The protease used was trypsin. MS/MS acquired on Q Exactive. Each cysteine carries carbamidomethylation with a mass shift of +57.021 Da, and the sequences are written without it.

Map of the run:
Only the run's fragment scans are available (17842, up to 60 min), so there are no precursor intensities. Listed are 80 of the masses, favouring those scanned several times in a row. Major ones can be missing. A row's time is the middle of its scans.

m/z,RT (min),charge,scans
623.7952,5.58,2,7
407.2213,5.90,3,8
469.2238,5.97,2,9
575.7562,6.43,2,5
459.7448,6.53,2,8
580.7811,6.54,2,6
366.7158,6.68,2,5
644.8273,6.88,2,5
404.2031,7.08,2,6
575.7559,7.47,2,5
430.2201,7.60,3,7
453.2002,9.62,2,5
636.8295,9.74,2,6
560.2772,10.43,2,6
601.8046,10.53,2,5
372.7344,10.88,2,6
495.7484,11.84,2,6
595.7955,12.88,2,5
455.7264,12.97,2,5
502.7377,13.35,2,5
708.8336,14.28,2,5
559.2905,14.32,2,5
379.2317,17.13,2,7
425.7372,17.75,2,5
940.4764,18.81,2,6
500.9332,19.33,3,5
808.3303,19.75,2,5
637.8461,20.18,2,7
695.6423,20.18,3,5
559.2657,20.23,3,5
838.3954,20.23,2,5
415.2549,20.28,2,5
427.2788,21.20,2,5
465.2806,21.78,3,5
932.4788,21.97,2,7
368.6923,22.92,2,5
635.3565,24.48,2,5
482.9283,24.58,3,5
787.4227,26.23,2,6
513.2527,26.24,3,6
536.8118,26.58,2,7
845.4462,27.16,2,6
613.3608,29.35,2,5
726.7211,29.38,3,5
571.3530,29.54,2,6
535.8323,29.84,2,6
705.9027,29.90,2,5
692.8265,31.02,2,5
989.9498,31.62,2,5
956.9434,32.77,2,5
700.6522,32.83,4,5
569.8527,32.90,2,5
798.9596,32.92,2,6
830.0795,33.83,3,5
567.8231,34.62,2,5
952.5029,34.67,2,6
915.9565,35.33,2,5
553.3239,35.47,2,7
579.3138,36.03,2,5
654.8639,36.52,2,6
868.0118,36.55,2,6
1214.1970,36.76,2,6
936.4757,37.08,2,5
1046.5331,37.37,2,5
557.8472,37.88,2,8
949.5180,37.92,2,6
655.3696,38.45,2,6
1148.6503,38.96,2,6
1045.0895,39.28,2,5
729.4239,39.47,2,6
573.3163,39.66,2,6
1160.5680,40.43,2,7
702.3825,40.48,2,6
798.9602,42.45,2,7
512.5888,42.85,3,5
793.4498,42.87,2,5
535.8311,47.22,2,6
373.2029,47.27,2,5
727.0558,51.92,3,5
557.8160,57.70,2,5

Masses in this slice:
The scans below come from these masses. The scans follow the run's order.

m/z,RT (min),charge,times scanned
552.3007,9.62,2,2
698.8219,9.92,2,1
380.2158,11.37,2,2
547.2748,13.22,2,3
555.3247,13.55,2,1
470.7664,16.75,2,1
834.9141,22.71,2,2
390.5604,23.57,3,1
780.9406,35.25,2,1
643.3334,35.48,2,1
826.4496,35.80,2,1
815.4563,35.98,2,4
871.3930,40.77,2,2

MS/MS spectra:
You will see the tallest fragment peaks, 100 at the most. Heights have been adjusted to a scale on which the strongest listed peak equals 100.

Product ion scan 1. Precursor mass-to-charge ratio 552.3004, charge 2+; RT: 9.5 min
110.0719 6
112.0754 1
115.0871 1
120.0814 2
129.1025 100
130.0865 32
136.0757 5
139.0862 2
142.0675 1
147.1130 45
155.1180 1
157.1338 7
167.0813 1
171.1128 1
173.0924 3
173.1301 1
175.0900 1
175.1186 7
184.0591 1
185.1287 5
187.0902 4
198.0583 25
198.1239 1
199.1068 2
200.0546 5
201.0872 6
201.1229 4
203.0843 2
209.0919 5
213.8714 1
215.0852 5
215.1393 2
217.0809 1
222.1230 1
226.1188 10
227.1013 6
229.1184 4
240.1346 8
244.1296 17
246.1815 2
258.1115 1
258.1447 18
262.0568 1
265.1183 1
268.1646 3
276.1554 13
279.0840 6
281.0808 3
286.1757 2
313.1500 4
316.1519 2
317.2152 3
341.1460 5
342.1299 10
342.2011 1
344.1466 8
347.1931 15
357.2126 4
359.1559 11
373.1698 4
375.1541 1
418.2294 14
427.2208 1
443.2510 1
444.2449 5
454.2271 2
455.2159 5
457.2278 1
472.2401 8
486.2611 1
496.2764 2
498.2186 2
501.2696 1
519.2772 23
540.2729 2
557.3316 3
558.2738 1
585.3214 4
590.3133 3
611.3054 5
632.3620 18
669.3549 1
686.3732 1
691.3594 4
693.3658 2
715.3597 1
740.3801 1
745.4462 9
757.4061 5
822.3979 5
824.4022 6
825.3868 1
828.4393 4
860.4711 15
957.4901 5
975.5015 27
Possible sequences:
* KDDIITAAEK (confidence 99%)
Interpreted peaks: y1 (147.1130), y2 (276.1554), y3 (347.1931), y4 (418.2294), y5 (519.2772), y6 (632.3620), y7 (745.4462), y8 (860.4711), y9 (975.5015), b2 (244.1296), b3 (359.1559), b4 (472.2401), b5 (585.3214), b6 (686.3732), b7 (757.4061), b8 (828.4393), b9 (957.4901), y1-H2O (129.1025), y1-NH3 (130.0865), y2-H2O (258.1447), y5-H2O (501.2696), b2-H2O (226.1188), b2-NH3 (227.1013), b3-H2O (341.1460), b3-NH3 (342.1299), b4-H2O (454.2271), b4-NH3 (455.2159), b7-NH3 (740.3801), a4 (444.2449), a5 (557.3316), int(TA) (173.0924), int(AE) (201.0872), int(DI-CO) (201.1229), int(IT) (215.1393), int(DI) (229.1184), int(ITA-H2O) (268.1646), int(ITA) (286.1757), int(DII) (342.2011), int(DDI) (344.1466), int(ITAA) (357.2126), int(TAAE) (373.1698), int(DIIT) (443.2510), int(DDII) (457.2278)

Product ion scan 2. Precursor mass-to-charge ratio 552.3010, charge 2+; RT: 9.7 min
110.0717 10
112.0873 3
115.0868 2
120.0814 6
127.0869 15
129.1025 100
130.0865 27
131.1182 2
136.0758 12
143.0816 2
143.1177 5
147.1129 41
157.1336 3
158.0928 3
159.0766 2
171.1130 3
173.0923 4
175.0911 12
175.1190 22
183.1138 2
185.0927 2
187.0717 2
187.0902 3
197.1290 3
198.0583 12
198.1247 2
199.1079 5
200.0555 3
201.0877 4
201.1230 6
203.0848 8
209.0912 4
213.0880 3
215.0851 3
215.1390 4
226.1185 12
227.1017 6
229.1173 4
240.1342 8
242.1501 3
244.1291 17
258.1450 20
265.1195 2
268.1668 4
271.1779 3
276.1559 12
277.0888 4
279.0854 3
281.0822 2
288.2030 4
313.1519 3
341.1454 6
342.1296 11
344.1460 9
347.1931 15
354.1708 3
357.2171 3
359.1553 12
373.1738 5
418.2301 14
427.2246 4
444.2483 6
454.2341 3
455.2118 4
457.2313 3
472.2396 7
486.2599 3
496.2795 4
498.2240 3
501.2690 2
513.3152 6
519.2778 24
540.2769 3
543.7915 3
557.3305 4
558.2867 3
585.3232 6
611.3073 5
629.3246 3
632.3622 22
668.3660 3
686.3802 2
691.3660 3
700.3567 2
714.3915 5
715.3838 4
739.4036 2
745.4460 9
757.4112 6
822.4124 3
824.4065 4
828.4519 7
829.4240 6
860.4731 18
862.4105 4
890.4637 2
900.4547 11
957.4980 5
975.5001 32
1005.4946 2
Same precursor as scan 1 and at about the same time. The peaks in common include that scan's y2, y3, y4, y5, y6, y7, y8 and y9.
Possible sequences:
* KDDIITAAEK (confidence 99%)
Interpreted peaks: y1 (147.1129), y2 (276.1559), y3 (347.1931), y4 (418.2301), y5 (519.2778), y6 (632.3622), y7 (745.4460), y8 (860.4731), y9 (975.5001), b2 (244.1291), b3 (359.1553), b4 (472.2396), b5 (585.3232), b7 (757.4112), b8 (828.4519), b9 (957.4980), y1-H2O (129.1025), y1-NH3 (130.0865), y2-H2O (258.1450), y5-H2O (501.2690), b2-H2O (226.1185), b2-NH3 (227.1017), b3-H2O (341.1454), b3-NH3 (342.1296), b4-H2O (454.2341), b4-NH3 (455.2118), b6-H2O (668.3660), b7-H2O (739.4036), a4 (444.2483), a5 (557.3305), precursor-NH3^2 (543.7915), int(AA-CO) (115.0868), int(AA) (143.0816), int(TA) (173.0923), int(IT-H2O) (197.1290), int(AE) (201.0877), int(DI-CO) (201.1230), int(IT) (215.1390), int(DI) (229.1173), int(DDI) (344.1460), int(TAAE) (373.1738), int(DDII) (457.2313)

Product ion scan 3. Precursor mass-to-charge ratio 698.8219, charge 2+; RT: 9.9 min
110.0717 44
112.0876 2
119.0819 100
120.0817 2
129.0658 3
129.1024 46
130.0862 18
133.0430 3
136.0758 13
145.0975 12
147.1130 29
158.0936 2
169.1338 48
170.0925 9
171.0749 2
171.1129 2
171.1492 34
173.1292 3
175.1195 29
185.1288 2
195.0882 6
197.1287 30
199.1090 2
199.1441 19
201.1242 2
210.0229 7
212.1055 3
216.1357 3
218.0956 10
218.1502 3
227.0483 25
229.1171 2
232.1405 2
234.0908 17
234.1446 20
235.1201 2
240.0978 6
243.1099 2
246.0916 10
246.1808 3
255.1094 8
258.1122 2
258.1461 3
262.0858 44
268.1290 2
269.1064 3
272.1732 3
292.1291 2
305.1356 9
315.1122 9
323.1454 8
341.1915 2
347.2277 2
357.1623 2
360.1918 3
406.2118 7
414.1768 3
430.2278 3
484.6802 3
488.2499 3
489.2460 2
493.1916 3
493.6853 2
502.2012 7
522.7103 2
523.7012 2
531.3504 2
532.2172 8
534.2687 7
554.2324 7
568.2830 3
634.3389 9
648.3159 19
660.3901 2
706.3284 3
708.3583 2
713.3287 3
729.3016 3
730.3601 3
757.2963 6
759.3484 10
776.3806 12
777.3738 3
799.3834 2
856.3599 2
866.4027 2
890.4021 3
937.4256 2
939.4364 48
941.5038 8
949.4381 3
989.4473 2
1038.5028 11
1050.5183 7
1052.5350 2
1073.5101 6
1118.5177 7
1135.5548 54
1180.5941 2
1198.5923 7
Possible sequences:
* TCPVYQNQCVK (confidence 99%)
Interpreted peaks: y1 (147.1130), y2 (246.1808), y3 (406.2118), y4 (534.2687), y5 (648.3159), y6 (776.3806), y7 (939.4364), y8 (1038.5028), y9 (1135.5548), y9^2 (568.2830), b2 (262.0858), y1-H2O (129.1024), y1-NH3 (130.0862), y6-NH3 (759.3484), a2 (234.0908), int(CPV) (357.1623), int(PVY) (360.1918), int(PVYQ) (488.2499), C(cam) immonium (133.0430), Y immonium (136.0758)

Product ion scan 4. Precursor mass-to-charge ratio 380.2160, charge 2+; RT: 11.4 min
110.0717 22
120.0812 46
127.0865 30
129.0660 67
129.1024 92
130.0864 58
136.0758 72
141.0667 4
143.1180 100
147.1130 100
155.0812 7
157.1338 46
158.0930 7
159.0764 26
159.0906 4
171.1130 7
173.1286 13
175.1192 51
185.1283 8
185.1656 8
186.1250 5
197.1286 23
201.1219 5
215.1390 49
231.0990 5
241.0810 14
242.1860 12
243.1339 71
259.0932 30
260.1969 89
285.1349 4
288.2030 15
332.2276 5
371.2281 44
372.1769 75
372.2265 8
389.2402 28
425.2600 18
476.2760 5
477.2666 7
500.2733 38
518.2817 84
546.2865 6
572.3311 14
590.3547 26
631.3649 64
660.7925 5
Possible sequences:
* AGLEELK (confidence 45%)
* AGIEEIK (confidence 45%)
Interpreted peaks for the leading candidate: y1 (147.1130), y2 (260.1969), y3 (389.2402), y4 (518.2817), y5 (631.3649), b2 (129.0660), y1-H2O (129.1024), y1-NH3 (130.0864), y2-H2O (242.1860), y3-H2O (371.2281), y4-H2O (500.2733), int(LEE) (372.1769)

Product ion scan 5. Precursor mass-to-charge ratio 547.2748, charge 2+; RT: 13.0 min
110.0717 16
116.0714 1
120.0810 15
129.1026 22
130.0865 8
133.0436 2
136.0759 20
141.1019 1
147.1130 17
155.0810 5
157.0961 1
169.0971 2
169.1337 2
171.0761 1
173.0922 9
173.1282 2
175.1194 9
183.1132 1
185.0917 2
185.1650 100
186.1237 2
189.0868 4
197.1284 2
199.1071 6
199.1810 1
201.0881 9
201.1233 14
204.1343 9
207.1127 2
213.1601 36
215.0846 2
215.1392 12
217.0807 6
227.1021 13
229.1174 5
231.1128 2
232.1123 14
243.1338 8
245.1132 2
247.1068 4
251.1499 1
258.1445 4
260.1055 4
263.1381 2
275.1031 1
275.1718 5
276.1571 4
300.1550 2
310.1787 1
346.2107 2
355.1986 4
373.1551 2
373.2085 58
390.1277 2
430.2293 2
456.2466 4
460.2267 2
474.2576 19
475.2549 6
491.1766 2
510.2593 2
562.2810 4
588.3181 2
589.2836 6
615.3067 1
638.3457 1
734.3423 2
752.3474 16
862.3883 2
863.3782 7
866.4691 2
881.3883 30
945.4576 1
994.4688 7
Possible sequences:
* VLEYDTPEK (confidence 99%)
Interpreted peaks: y1 (147.1130), y2 (276.1571), y3 (373.2085), y4 (474.2576), y5 (589.2836), y6 (752.3474), y7 (881.3883), y8 (994.4688), b2 (213.1601), y1-H2O (129.1026), y1-NH3 (130.0865), y2-H2O (258.1445), y3-H2O (355.1986), y4-H2O (456.2466), y4-NH3^2 (229.1174), y6-H2O (734.3423), y7-H2O (863.3782), a2 (185.1650), int(DT-CO) (189.0868), int(TP) (199.1071), int(LE-CO) (215.1392), int(DT) (217.0807), int(PE) (227.1021), int(LE) (243.1338), Y immonium (136.0759)

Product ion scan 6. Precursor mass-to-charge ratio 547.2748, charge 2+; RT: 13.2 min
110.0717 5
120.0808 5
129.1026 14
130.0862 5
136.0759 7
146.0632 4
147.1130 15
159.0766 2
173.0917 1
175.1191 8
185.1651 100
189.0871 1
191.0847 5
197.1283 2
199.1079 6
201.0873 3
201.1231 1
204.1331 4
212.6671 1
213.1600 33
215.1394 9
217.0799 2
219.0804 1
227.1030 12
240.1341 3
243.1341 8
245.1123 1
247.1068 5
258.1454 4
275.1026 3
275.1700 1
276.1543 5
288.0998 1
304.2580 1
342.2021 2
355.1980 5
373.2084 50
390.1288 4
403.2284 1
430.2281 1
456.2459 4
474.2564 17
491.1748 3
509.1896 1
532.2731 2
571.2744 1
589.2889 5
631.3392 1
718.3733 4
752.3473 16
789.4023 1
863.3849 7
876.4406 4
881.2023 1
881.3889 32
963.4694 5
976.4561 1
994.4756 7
The same precursor as scan 5 and at about the same time. The peaks in common include scan 5's y1, y2, y3, y4, y5, y6, y7 and y8.
Possible sequences:
* VLEYDTPEK (confidence 99%)
Interpreted peaks: y1 (147.1130), y2 (276.1543), y3 (373.2084), y4 (474.2564), y5 (589.2889), y6 (752.3473), y7 (881.3889), y8 (994.4756), b2 (213.1600), b3 (342.2021), y1-H2O (129.1026), y1-NH3 (130.0862), y2-H2O (258.1454), y3-H2O (355.1980), y4-H2O (456.2459), y5-H2O (571.2744), y7-H2O (863.3849), y8-H2O (976.4561), a2 (185.1651), int(DT-CO) (189.0871), int(TP) (199.1079), int(LE-CO) (215.1394), int(DT) (217.0799), int(PE) (227.1030), int(LE) (243.1341), int(EYDT) (509.1896), Y immonium (136.0759)

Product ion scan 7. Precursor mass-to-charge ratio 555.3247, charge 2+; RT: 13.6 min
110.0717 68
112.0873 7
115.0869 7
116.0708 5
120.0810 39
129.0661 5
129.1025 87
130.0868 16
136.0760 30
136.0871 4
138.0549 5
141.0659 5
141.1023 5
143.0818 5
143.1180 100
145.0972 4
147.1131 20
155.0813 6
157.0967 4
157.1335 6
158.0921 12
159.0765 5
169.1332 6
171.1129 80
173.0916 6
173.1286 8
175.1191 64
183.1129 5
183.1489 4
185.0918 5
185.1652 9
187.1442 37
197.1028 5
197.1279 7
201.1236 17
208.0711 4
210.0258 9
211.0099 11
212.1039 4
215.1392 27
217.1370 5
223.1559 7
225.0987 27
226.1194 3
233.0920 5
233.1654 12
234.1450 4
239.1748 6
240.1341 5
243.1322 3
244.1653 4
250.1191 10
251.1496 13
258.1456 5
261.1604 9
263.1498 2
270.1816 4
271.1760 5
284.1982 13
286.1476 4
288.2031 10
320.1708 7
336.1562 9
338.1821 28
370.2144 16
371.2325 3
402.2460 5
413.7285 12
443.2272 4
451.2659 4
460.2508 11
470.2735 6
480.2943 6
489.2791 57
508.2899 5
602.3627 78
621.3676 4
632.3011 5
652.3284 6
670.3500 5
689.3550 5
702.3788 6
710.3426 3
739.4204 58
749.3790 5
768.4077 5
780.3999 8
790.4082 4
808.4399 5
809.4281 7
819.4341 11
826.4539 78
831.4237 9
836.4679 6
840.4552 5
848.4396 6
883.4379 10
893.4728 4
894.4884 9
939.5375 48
Possible sequences:
* AVLSHLSNLR (confidence 99%)
Interpreted peaks: y1 (175.1191), y2 (288.2031), y3 (402.2460), y4 (489.2791), y5 (602.3627), y6 (739.4204), y6^2 (370.2144), y7 (826.4539), y7^2 (413.7285), y8 (939.5375), y8^2 (470.2735), b2 (171.1129), b3 (284.1982), b4 (371.2325), b5 (508.2899), b6 (621.3676), y1-NH3 (158.0921), y2-NH3 (271.1760), y7-H2O (808.4399), y7-NH3 (809.4281), a2 (143.1180), a5 (480.2943), int(LS-CO) (173.1286), int(LS-H2O) (183.1129), int(SH-CO) (197.1028), int(LS) (201.1236), int(HL-CO) (223.1559), int(SH) (225.0987), int(HL) (251.1496), int(LSH-H2O) (320.1708), int(LSH) (338.1821), int(LSHL) (451.2659), H immonium (110.0717), R-NH3 immonium (112.0873)

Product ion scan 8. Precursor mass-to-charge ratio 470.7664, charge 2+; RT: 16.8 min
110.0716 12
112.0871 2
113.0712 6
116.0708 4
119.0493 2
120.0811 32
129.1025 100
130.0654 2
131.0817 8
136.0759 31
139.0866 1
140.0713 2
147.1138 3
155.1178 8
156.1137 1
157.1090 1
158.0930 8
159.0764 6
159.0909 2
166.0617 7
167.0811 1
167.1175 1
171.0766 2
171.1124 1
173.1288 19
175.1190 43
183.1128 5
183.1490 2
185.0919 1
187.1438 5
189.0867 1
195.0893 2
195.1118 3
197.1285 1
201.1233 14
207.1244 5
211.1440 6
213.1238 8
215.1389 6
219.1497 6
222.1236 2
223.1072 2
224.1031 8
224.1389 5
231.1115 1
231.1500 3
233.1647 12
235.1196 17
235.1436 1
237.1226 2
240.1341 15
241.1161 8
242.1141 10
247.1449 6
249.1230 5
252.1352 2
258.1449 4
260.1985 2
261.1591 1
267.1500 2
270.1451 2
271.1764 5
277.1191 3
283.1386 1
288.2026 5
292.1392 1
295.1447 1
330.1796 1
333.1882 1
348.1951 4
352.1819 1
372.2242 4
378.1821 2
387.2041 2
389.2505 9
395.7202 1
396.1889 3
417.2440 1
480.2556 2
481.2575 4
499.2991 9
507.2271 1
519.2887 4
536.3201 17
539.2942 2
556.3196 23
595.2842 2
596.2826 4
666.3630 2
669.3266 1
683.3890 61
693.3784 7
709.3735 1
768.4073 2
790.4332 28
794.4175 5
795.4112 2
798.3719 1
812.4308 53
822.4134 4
Possible sequences:
* KEFFTLR (confidence 99%)
Interpreted peaks: y1 (175.1190), y2 (288.2026), y3 (389.2505), y4 (536.3201), y5 (683.3890), y6 (812.4308), b2 (258.1449), y1-H2O (157.1090), y1-NH3 (158.0930), y2-NH3 (271.1764), y3-NH3 (372.2242), y4-NH3 (519.2887), y5-NH3 (666.3630), y5-H2O^2 (333.1882), y6-H2O (794.4175), y6-NH3 (795.4112), b2-H2O (240.1341), b2-NH3 (241.1161), b3-H2O (387.2041), int(FFT-H2O) (378.1821), int(FFT) (396.1889), R-NH3 immonium (112.0871), F immonium (120.0811)

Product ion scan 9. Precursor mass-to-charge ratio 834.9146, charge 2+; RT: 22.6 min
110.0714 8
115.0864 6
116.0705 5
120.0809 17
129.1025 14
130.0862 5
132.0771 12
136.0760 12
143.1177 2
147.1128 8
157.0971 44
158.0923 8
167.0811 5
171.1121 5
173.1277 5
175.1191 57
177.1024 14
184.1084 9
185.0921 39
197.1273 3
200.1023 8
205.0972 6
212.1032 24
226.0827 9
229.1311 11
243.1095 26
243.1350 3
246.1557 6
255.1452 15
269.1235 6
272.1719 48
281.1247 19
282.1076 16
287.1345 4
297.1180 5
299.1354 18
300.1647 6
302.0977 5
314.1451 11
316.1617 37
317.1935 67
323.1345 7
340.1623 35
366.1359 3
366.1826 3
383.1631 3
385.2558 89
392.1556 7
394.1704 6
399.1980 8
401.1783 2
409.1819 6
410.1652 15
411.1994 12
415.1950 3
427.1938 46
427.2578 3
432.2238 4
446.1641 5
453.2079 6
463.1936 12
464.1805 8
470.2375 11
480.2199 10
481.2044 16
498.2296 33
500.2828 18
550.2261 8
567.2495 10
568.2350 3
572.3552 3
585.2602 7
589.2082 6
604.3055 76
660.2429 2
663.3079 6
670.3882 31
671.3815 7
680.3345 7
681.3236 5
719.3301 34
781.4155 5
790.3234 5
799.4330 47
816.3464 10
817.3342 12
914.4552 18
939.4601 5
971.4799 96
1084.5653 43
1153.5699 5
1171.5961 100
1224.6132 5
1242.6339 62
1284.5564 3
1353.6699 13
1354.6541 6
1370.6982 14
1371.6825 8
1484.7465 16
Possible sequences: no peptide assigned

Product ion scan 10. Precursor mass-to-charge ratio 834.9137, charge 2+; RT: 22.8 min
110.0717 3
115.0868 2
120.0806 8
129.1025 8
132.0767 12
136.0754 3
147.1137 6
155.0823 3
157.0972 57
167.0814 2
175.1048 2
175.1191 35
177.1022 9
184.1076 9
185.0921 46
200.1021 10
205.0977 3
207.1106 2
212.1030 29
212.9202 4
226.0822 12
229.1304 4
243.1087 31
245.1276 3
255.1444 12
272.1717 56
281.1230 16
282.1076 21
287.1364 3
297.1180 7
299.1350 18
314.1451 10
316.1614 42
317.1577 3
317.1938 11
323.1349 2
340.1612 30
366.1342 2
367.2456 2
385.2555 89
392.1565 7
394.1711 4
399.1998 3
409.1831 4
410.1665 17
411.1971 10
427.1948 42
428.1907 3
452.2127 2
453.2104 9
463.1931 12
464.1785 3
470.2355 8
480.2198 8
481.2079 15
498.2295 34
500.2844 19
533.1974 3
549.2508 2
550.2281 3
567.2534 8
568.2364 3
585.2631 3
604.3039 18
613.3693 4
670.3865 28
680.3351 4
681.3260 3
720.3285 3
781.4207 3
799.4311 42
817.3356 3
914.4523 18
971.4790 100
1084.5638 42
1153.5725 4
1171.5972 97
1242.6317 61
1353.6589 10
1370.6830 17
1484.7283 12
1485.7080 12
Possible sequences: unidentified

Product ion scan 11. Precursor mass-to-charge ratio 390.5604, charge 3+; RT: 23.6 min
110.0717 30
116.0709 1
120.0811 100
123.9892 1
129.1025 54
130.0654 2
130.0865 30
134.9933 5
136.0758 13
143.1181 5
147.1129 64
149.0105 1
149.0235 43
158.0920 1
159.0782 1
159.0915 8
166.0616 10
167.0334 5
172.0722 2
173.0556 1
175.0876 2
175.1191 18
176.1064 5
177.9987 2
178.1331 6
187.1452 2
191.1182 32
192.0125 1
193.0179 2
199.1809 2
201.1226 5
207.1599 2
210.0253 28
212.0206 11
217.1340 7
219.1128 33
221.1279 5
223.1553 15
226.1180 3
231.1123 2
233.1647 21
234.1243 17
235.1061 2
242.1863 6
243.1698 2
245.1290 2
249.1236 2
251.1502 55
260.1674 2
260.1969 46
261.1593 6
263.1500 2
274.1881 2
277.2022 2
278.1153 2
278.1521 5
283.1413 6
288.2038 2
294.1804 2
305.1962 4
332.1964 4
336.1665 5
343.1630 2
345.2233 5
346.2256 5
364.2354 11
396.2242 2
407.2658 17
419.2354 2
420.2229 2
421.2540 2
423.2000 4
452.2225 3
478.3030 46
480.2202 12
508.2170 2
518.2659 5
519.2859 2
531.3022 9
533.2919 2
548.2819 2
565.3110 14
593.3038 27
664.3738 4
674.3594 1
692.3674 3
Possible sequences:
* LHIGDGVAFLK (confidence 50%)
* LHLGDGVAFLK (confidence 50%)
Interpreted peaks for the leading candidate: y1 (147.1129), y2 (260.1969), y3 (407.2658), y4 (478.3030), b2 (251.1502), b3 (364.2354), b4 (421.2540), b6 (593.3038), b7 (692.3674), y1-H2O (129.1025), y1-NH3 (130.0865), y2-H2O (242.1863), y2-NH3 (243.1698), b3-H2O (346.2256), b7-H2O (674.3594), a2 (223.1553), a6 (565.3110), a7 (664.3738), int(GD) (173.0556), int(AF-CO) (191.1182), int(AF) (219.1128), int(FL-CO) (233.1647), int(FL) (261.1593), int(AFL) (332.1964), int(IGDG) (343.1630), int(HIGD) (423.2000), H immonium (110.0717), F immonium (120.0811)

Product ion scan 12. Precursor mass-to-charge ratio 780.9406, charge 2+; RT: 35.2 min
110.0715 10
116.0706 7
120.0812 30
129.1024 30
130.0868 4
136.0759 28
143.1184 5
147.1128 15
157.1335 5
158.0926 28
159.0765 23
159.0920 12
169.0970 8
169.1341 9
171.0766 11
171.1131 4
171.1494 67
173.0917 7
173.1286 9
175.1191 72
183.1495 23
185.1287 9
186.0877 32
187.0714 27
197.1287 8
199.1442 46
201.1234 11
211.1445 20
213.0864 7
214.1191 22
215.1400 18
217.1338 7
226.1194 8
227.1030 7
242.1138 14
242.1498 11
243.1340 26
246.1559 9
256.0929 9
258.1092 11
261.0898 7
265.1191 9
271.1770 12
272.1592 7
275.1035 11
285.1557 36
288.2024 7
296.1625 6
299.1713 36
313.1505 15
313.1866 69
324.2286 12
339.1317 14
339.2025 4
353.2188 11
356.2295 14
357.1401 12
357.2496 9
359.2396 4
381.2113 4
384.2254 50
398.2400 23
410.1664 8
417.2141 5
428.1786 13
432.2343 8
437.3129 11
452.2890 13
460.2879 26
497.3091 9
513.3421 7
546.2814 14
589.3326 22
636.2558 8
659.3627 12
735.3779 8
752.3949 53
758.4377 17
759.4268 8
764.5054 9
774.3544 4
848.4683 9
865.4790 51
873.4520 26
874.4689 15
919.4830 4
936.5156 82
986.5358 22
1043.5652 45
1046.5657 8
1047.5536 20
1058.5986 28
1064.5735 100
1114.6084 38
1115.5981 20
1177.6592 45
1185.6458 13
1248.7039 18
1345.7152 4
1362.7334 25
Possible sequences:
* VVNALQALYETAIR (confidence 99%)
Interpreted peaks: y1 (175.1191), y2 (288.2024), y3 (359.2396), y4 (460.2879), y5 (589.3326), y6 (752.3949), y7 (865.4790), y8 (936.5156), y9 (1064.5735), y10 (1177.6592), y11 (1248.7039), y12 (1362.7334), b2 (199.1442), b3 (313.1866), b4 (384.2254), b5 (497.3091), y1-NH3 (158.0926), y2-NH3 (271.1770), y8-NH3 (919.4830), y9-H2O (1046.5657), y9-NH3 (1047.5536), y12-NH3 (1345.7152), b3-NH3 (296.1625), a2 (171.1494), a4 (356.2295), int(AL-CO) (157.1335), int(TA) (173.0917), int(AL) (185.1287), int(NA) (186.0877), int(VN) (214.1191), int(LQ) (242.1498), int(VNA) (285.1557), int(NAL) (299.1713), int(VNAL) (398.2400), Y immonium (136.0759)

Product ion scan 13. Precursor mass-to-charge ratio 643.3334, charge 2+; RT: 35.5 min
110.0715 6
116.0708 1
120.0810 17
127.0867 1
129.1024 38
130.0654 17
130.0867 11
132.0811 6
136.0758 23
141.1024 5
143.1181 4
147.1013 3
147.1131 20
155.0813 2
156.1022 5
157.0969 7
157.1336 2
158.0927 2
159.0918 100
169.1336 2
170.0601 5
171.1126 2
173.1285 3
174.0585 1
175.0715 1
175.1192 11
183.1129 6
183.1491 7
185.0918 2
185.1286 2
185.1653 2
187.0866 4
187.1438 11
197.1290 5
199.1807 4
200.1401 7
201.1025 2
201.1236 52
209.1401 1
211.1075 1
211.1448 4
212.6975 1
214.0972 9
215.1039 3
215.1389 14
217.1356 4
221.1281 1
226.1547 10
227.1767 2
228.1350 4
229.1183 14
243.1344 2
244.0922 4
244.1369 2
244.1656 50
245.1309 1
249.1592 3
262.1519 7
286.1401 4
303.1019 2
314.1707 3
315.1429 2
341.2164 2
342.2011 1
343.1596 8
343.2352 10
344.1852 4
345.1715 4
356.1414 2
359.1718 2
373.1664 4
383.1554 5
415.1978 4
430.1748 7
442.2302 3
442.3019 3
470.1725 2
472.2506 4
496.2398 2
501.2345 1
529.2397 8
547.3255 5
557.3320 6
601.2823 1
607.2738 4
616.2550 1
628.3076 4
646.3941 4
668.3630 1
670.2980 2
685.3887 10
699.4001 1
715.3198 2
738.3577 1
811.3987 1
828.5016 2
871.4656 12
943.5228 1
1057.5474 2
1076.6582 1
Possible sequences:
* DIWWQDVVPK (confidence 99%)
Interpreted peaks: y1 (147.1131), y2 (244.1656), y3 (343.2352), y4 (442.3019), y5 (557.3320), y6 (685.3887), y7 (871.4656), y8 (1057.5474), b2 (229.1183), b3 (415.1978), b4 (601.2823), y1-H2O (129.1024), y1-NH3 (130.0867), y2-H2O (226.1547), y6-NH3 (668.3630), b2-H2O (211.1075), a2 (201.1236), int(VP-CO) (169.1336), int(VP) (197.1290), int(DV) (215.1039), int(QD) (244.0922), int(DVV) (314.1707), int(WQ) (315.1429), int(QDV) (343.1596), int(WW-CO) (345.1715), int(WW) (373.1664), int(WQD) (430.1748), int(QDVV) (442.2302), int(WQDV) (529.2397), int(WWQD) (616.2550), W immonium (159.0918)

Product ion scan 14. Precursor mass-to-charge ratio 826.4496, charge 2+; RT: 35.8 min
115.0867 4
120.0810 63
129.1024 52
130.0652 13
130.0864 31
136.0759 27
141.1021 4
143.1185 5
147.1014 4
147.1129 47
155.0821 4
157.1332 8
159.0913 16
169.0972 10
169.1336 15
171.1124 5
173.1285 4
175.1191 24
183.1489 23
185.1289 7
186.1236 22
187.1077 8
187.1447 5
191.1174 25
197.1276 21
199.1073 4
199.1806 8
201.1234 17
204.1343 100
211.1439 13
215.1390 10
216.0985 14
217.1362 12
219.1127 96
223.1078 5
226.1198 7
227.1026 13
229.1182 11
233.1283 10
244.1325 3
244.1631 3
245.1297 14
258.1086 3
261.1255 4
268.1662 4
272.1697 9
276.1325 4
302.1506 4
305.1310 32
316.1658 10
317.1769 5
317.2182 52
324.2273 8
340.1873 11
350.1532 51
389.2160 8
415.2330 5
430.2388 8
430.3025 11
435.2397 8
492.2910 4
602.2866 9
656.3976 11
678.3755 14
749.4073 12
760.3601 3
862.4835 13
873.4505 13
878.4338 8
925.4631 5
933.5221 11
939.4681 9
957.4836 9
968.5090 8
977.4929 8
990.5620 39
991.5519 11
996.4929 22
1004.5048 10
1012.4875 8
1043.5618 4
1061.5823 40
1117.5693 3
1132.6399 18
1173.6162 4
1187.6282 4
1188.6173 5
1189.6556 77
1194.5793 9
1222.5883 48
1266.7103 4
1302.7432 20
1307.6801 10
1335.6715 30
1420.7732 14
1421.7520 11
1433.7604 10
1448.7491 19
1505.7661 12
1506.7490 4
Possible sequences:
* FAMLGAAGAIAPEILGK and a sodium ion in place of a proton (+21.982 Da), position not fixed by the fragments (confidence 90%)
Interpreted peaks: y1 (147.1129), y2 (204.1343), y3 (317.2182), y4 (430.3025), y6 (678.3755), y7 (749.4073), y9 (933.5221), y10 (990.5620), y11 (1061.5823), y12 (1132.6399), y13 (1189.6556), y14 (1302.7432), y15 (1433.7604), b2 (219.1127), b3 (350.1532), b13 (1222.5883), b14 (1335.6715), b15 (1448.7491), b16 (1505.7661), y1-H2O (129.1024), y1-NH3 (130.0864), y2-H2O (186.1236), y2-NH3 (187.1077), a2 (191.1174), a14 (1307.6801), int(AP-CO) (141.1021), int(LG-CO) (143.1185), int(AI-CO) (157.1332), int(AP) (169.0972), int(LG) (171.1124), int(AI) (185.1289), int(ML-CO) (217.1362), int(ML) (245.1297), int(MLG) (302.1506), F immonium (120.0810)

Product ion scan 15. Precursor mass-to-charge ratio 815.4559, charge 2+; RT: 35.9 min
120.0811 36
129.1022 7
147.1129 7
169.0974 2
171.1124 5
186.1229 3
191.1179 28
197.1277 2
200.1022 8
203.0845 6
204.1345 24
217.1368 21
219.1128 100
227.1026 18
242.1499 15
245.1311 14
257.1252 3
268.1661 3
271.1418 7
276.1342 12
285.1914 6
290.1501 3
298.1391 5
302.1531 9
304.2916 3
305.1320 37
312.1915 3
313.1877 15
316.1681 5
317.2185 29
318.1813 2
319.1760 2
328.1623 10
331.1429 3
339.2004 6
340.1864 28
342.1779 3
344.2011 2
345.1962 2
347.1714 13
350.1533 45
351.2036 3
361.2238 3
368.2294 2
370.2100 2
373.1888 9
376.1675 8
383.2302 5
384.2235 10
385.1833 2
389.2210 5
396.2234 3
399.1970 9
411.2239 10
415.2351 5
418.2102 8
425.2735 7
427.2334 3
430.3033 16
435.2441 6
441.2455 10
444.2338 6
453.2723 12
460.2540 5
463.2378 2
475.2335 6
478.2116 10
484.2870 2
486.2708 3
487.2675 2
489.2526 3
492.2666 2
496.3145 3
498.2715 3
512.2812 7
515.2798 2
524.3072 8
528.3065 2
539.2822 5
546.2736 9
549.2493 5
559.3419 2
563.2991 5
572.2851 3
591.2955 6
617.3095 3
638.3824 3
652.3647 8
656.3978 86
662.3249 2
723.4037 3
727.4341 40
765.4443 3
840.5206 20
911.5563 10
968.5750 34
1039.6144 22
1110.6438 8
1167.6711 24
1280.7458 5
Against scan 14, this peptide measures about 21.99 Da lighter. Shared peaks include scan 14's b2, b3, y1, y2, y3 and y4. Moved by the same mass: scan 14's y6 to 656.3978, y7 to 727.4341, y10 to 968.5750, y11 to 1039.6144, y12 to 1110.6438.
Possible sequences:
* FAMLGAAGAIAPEILGK (confidence 99%)
Interpreted peaks: y1 (147.1129), y2 (204.1345), y3 (317.2185), y4 (430.3033), y5 (559.3419), y6 (656.3978), y7 (727.4341), y8 (840.5206), y9 (911.5563), y10 (968.5750), y11 (1039.6144), y12 (1110.6438), y13 (1167.6711), y14 (1280.7458), b2 (219.1128), b3 (350.1533), b4 (463.2378), b6 (591.2955), y1-H2O (129.1022), y2-H2O (186.1229), y6-H2O (638.3824), a2 (191.1179), a4 (435.2441), a6 (563.2991), int(AP) (169.0974), int(LG) (171.1124), int(GAA) (200.1022), int(AM) (203.0845), int(ML-CO) (217.1368), int(PE) (227.1026), int(LGA) (242.1499), int(ML) (245.1311), int(GAAG) (257.1252), int(AAGA) (271.1418), int(APE) (298.1391), int(MLG) (302.1531), int(LGAA) (313.1877), int(AML) (316.1681), int(PEI) (340.1864), int(AMLG) (373.1888), int(IAPE) (411.2239), int(PEIL) (453.2723), F immonium (120.0811)

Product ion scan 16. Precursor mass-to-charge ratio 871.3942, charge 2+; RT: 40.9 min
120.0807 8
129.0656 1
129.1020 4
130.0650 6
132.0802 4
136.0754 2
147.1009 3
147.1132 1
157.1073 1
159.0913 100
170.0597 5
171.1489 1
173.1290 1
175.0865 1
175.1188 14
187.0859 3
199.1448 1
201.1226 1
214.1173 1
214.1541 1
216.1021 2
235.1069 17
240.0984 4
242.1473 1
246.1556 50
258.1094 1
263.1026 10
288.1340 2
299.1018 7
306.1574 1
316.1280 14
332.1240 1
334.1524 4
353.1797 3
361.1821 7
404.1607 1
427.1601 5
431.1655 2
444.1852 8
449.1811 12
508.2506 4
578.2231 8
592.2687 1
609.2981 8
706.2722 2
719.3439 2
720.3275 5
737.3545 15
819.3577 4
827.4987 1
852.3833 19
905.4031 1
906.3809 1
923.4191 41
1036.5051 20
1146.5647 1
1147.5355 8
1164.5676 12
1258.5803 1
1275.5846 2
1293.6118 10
Possible sequences: no peptide assigned

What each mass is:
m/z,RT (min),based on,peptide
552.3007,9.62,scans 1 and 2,KDDIITAAEK
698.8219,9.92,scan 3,TCPVYQNQCVK
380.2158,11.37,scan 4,AGLEELK (I or L uncertain)
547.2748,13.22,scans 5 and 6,VLEYDTPEK
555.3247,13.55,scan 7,AVLSHLSNLR
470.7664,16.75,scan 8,KEFFTLR
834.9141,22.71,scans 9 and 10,unknown
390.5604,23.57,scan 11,LHIGDGVAFLK (I or L uncertain)
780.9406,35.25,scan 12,VVNALQALYETAIR
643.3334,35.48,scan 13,DIWWQDVVPK
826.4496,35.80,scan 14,"FAMLGAAGAIAPEILGK, carrying a sodium ion in place of a proton (+21.982 Da) at an undetermined site"
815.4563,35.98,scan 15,FAMLGAAGAIAPEILGK
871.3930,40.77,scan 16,unknown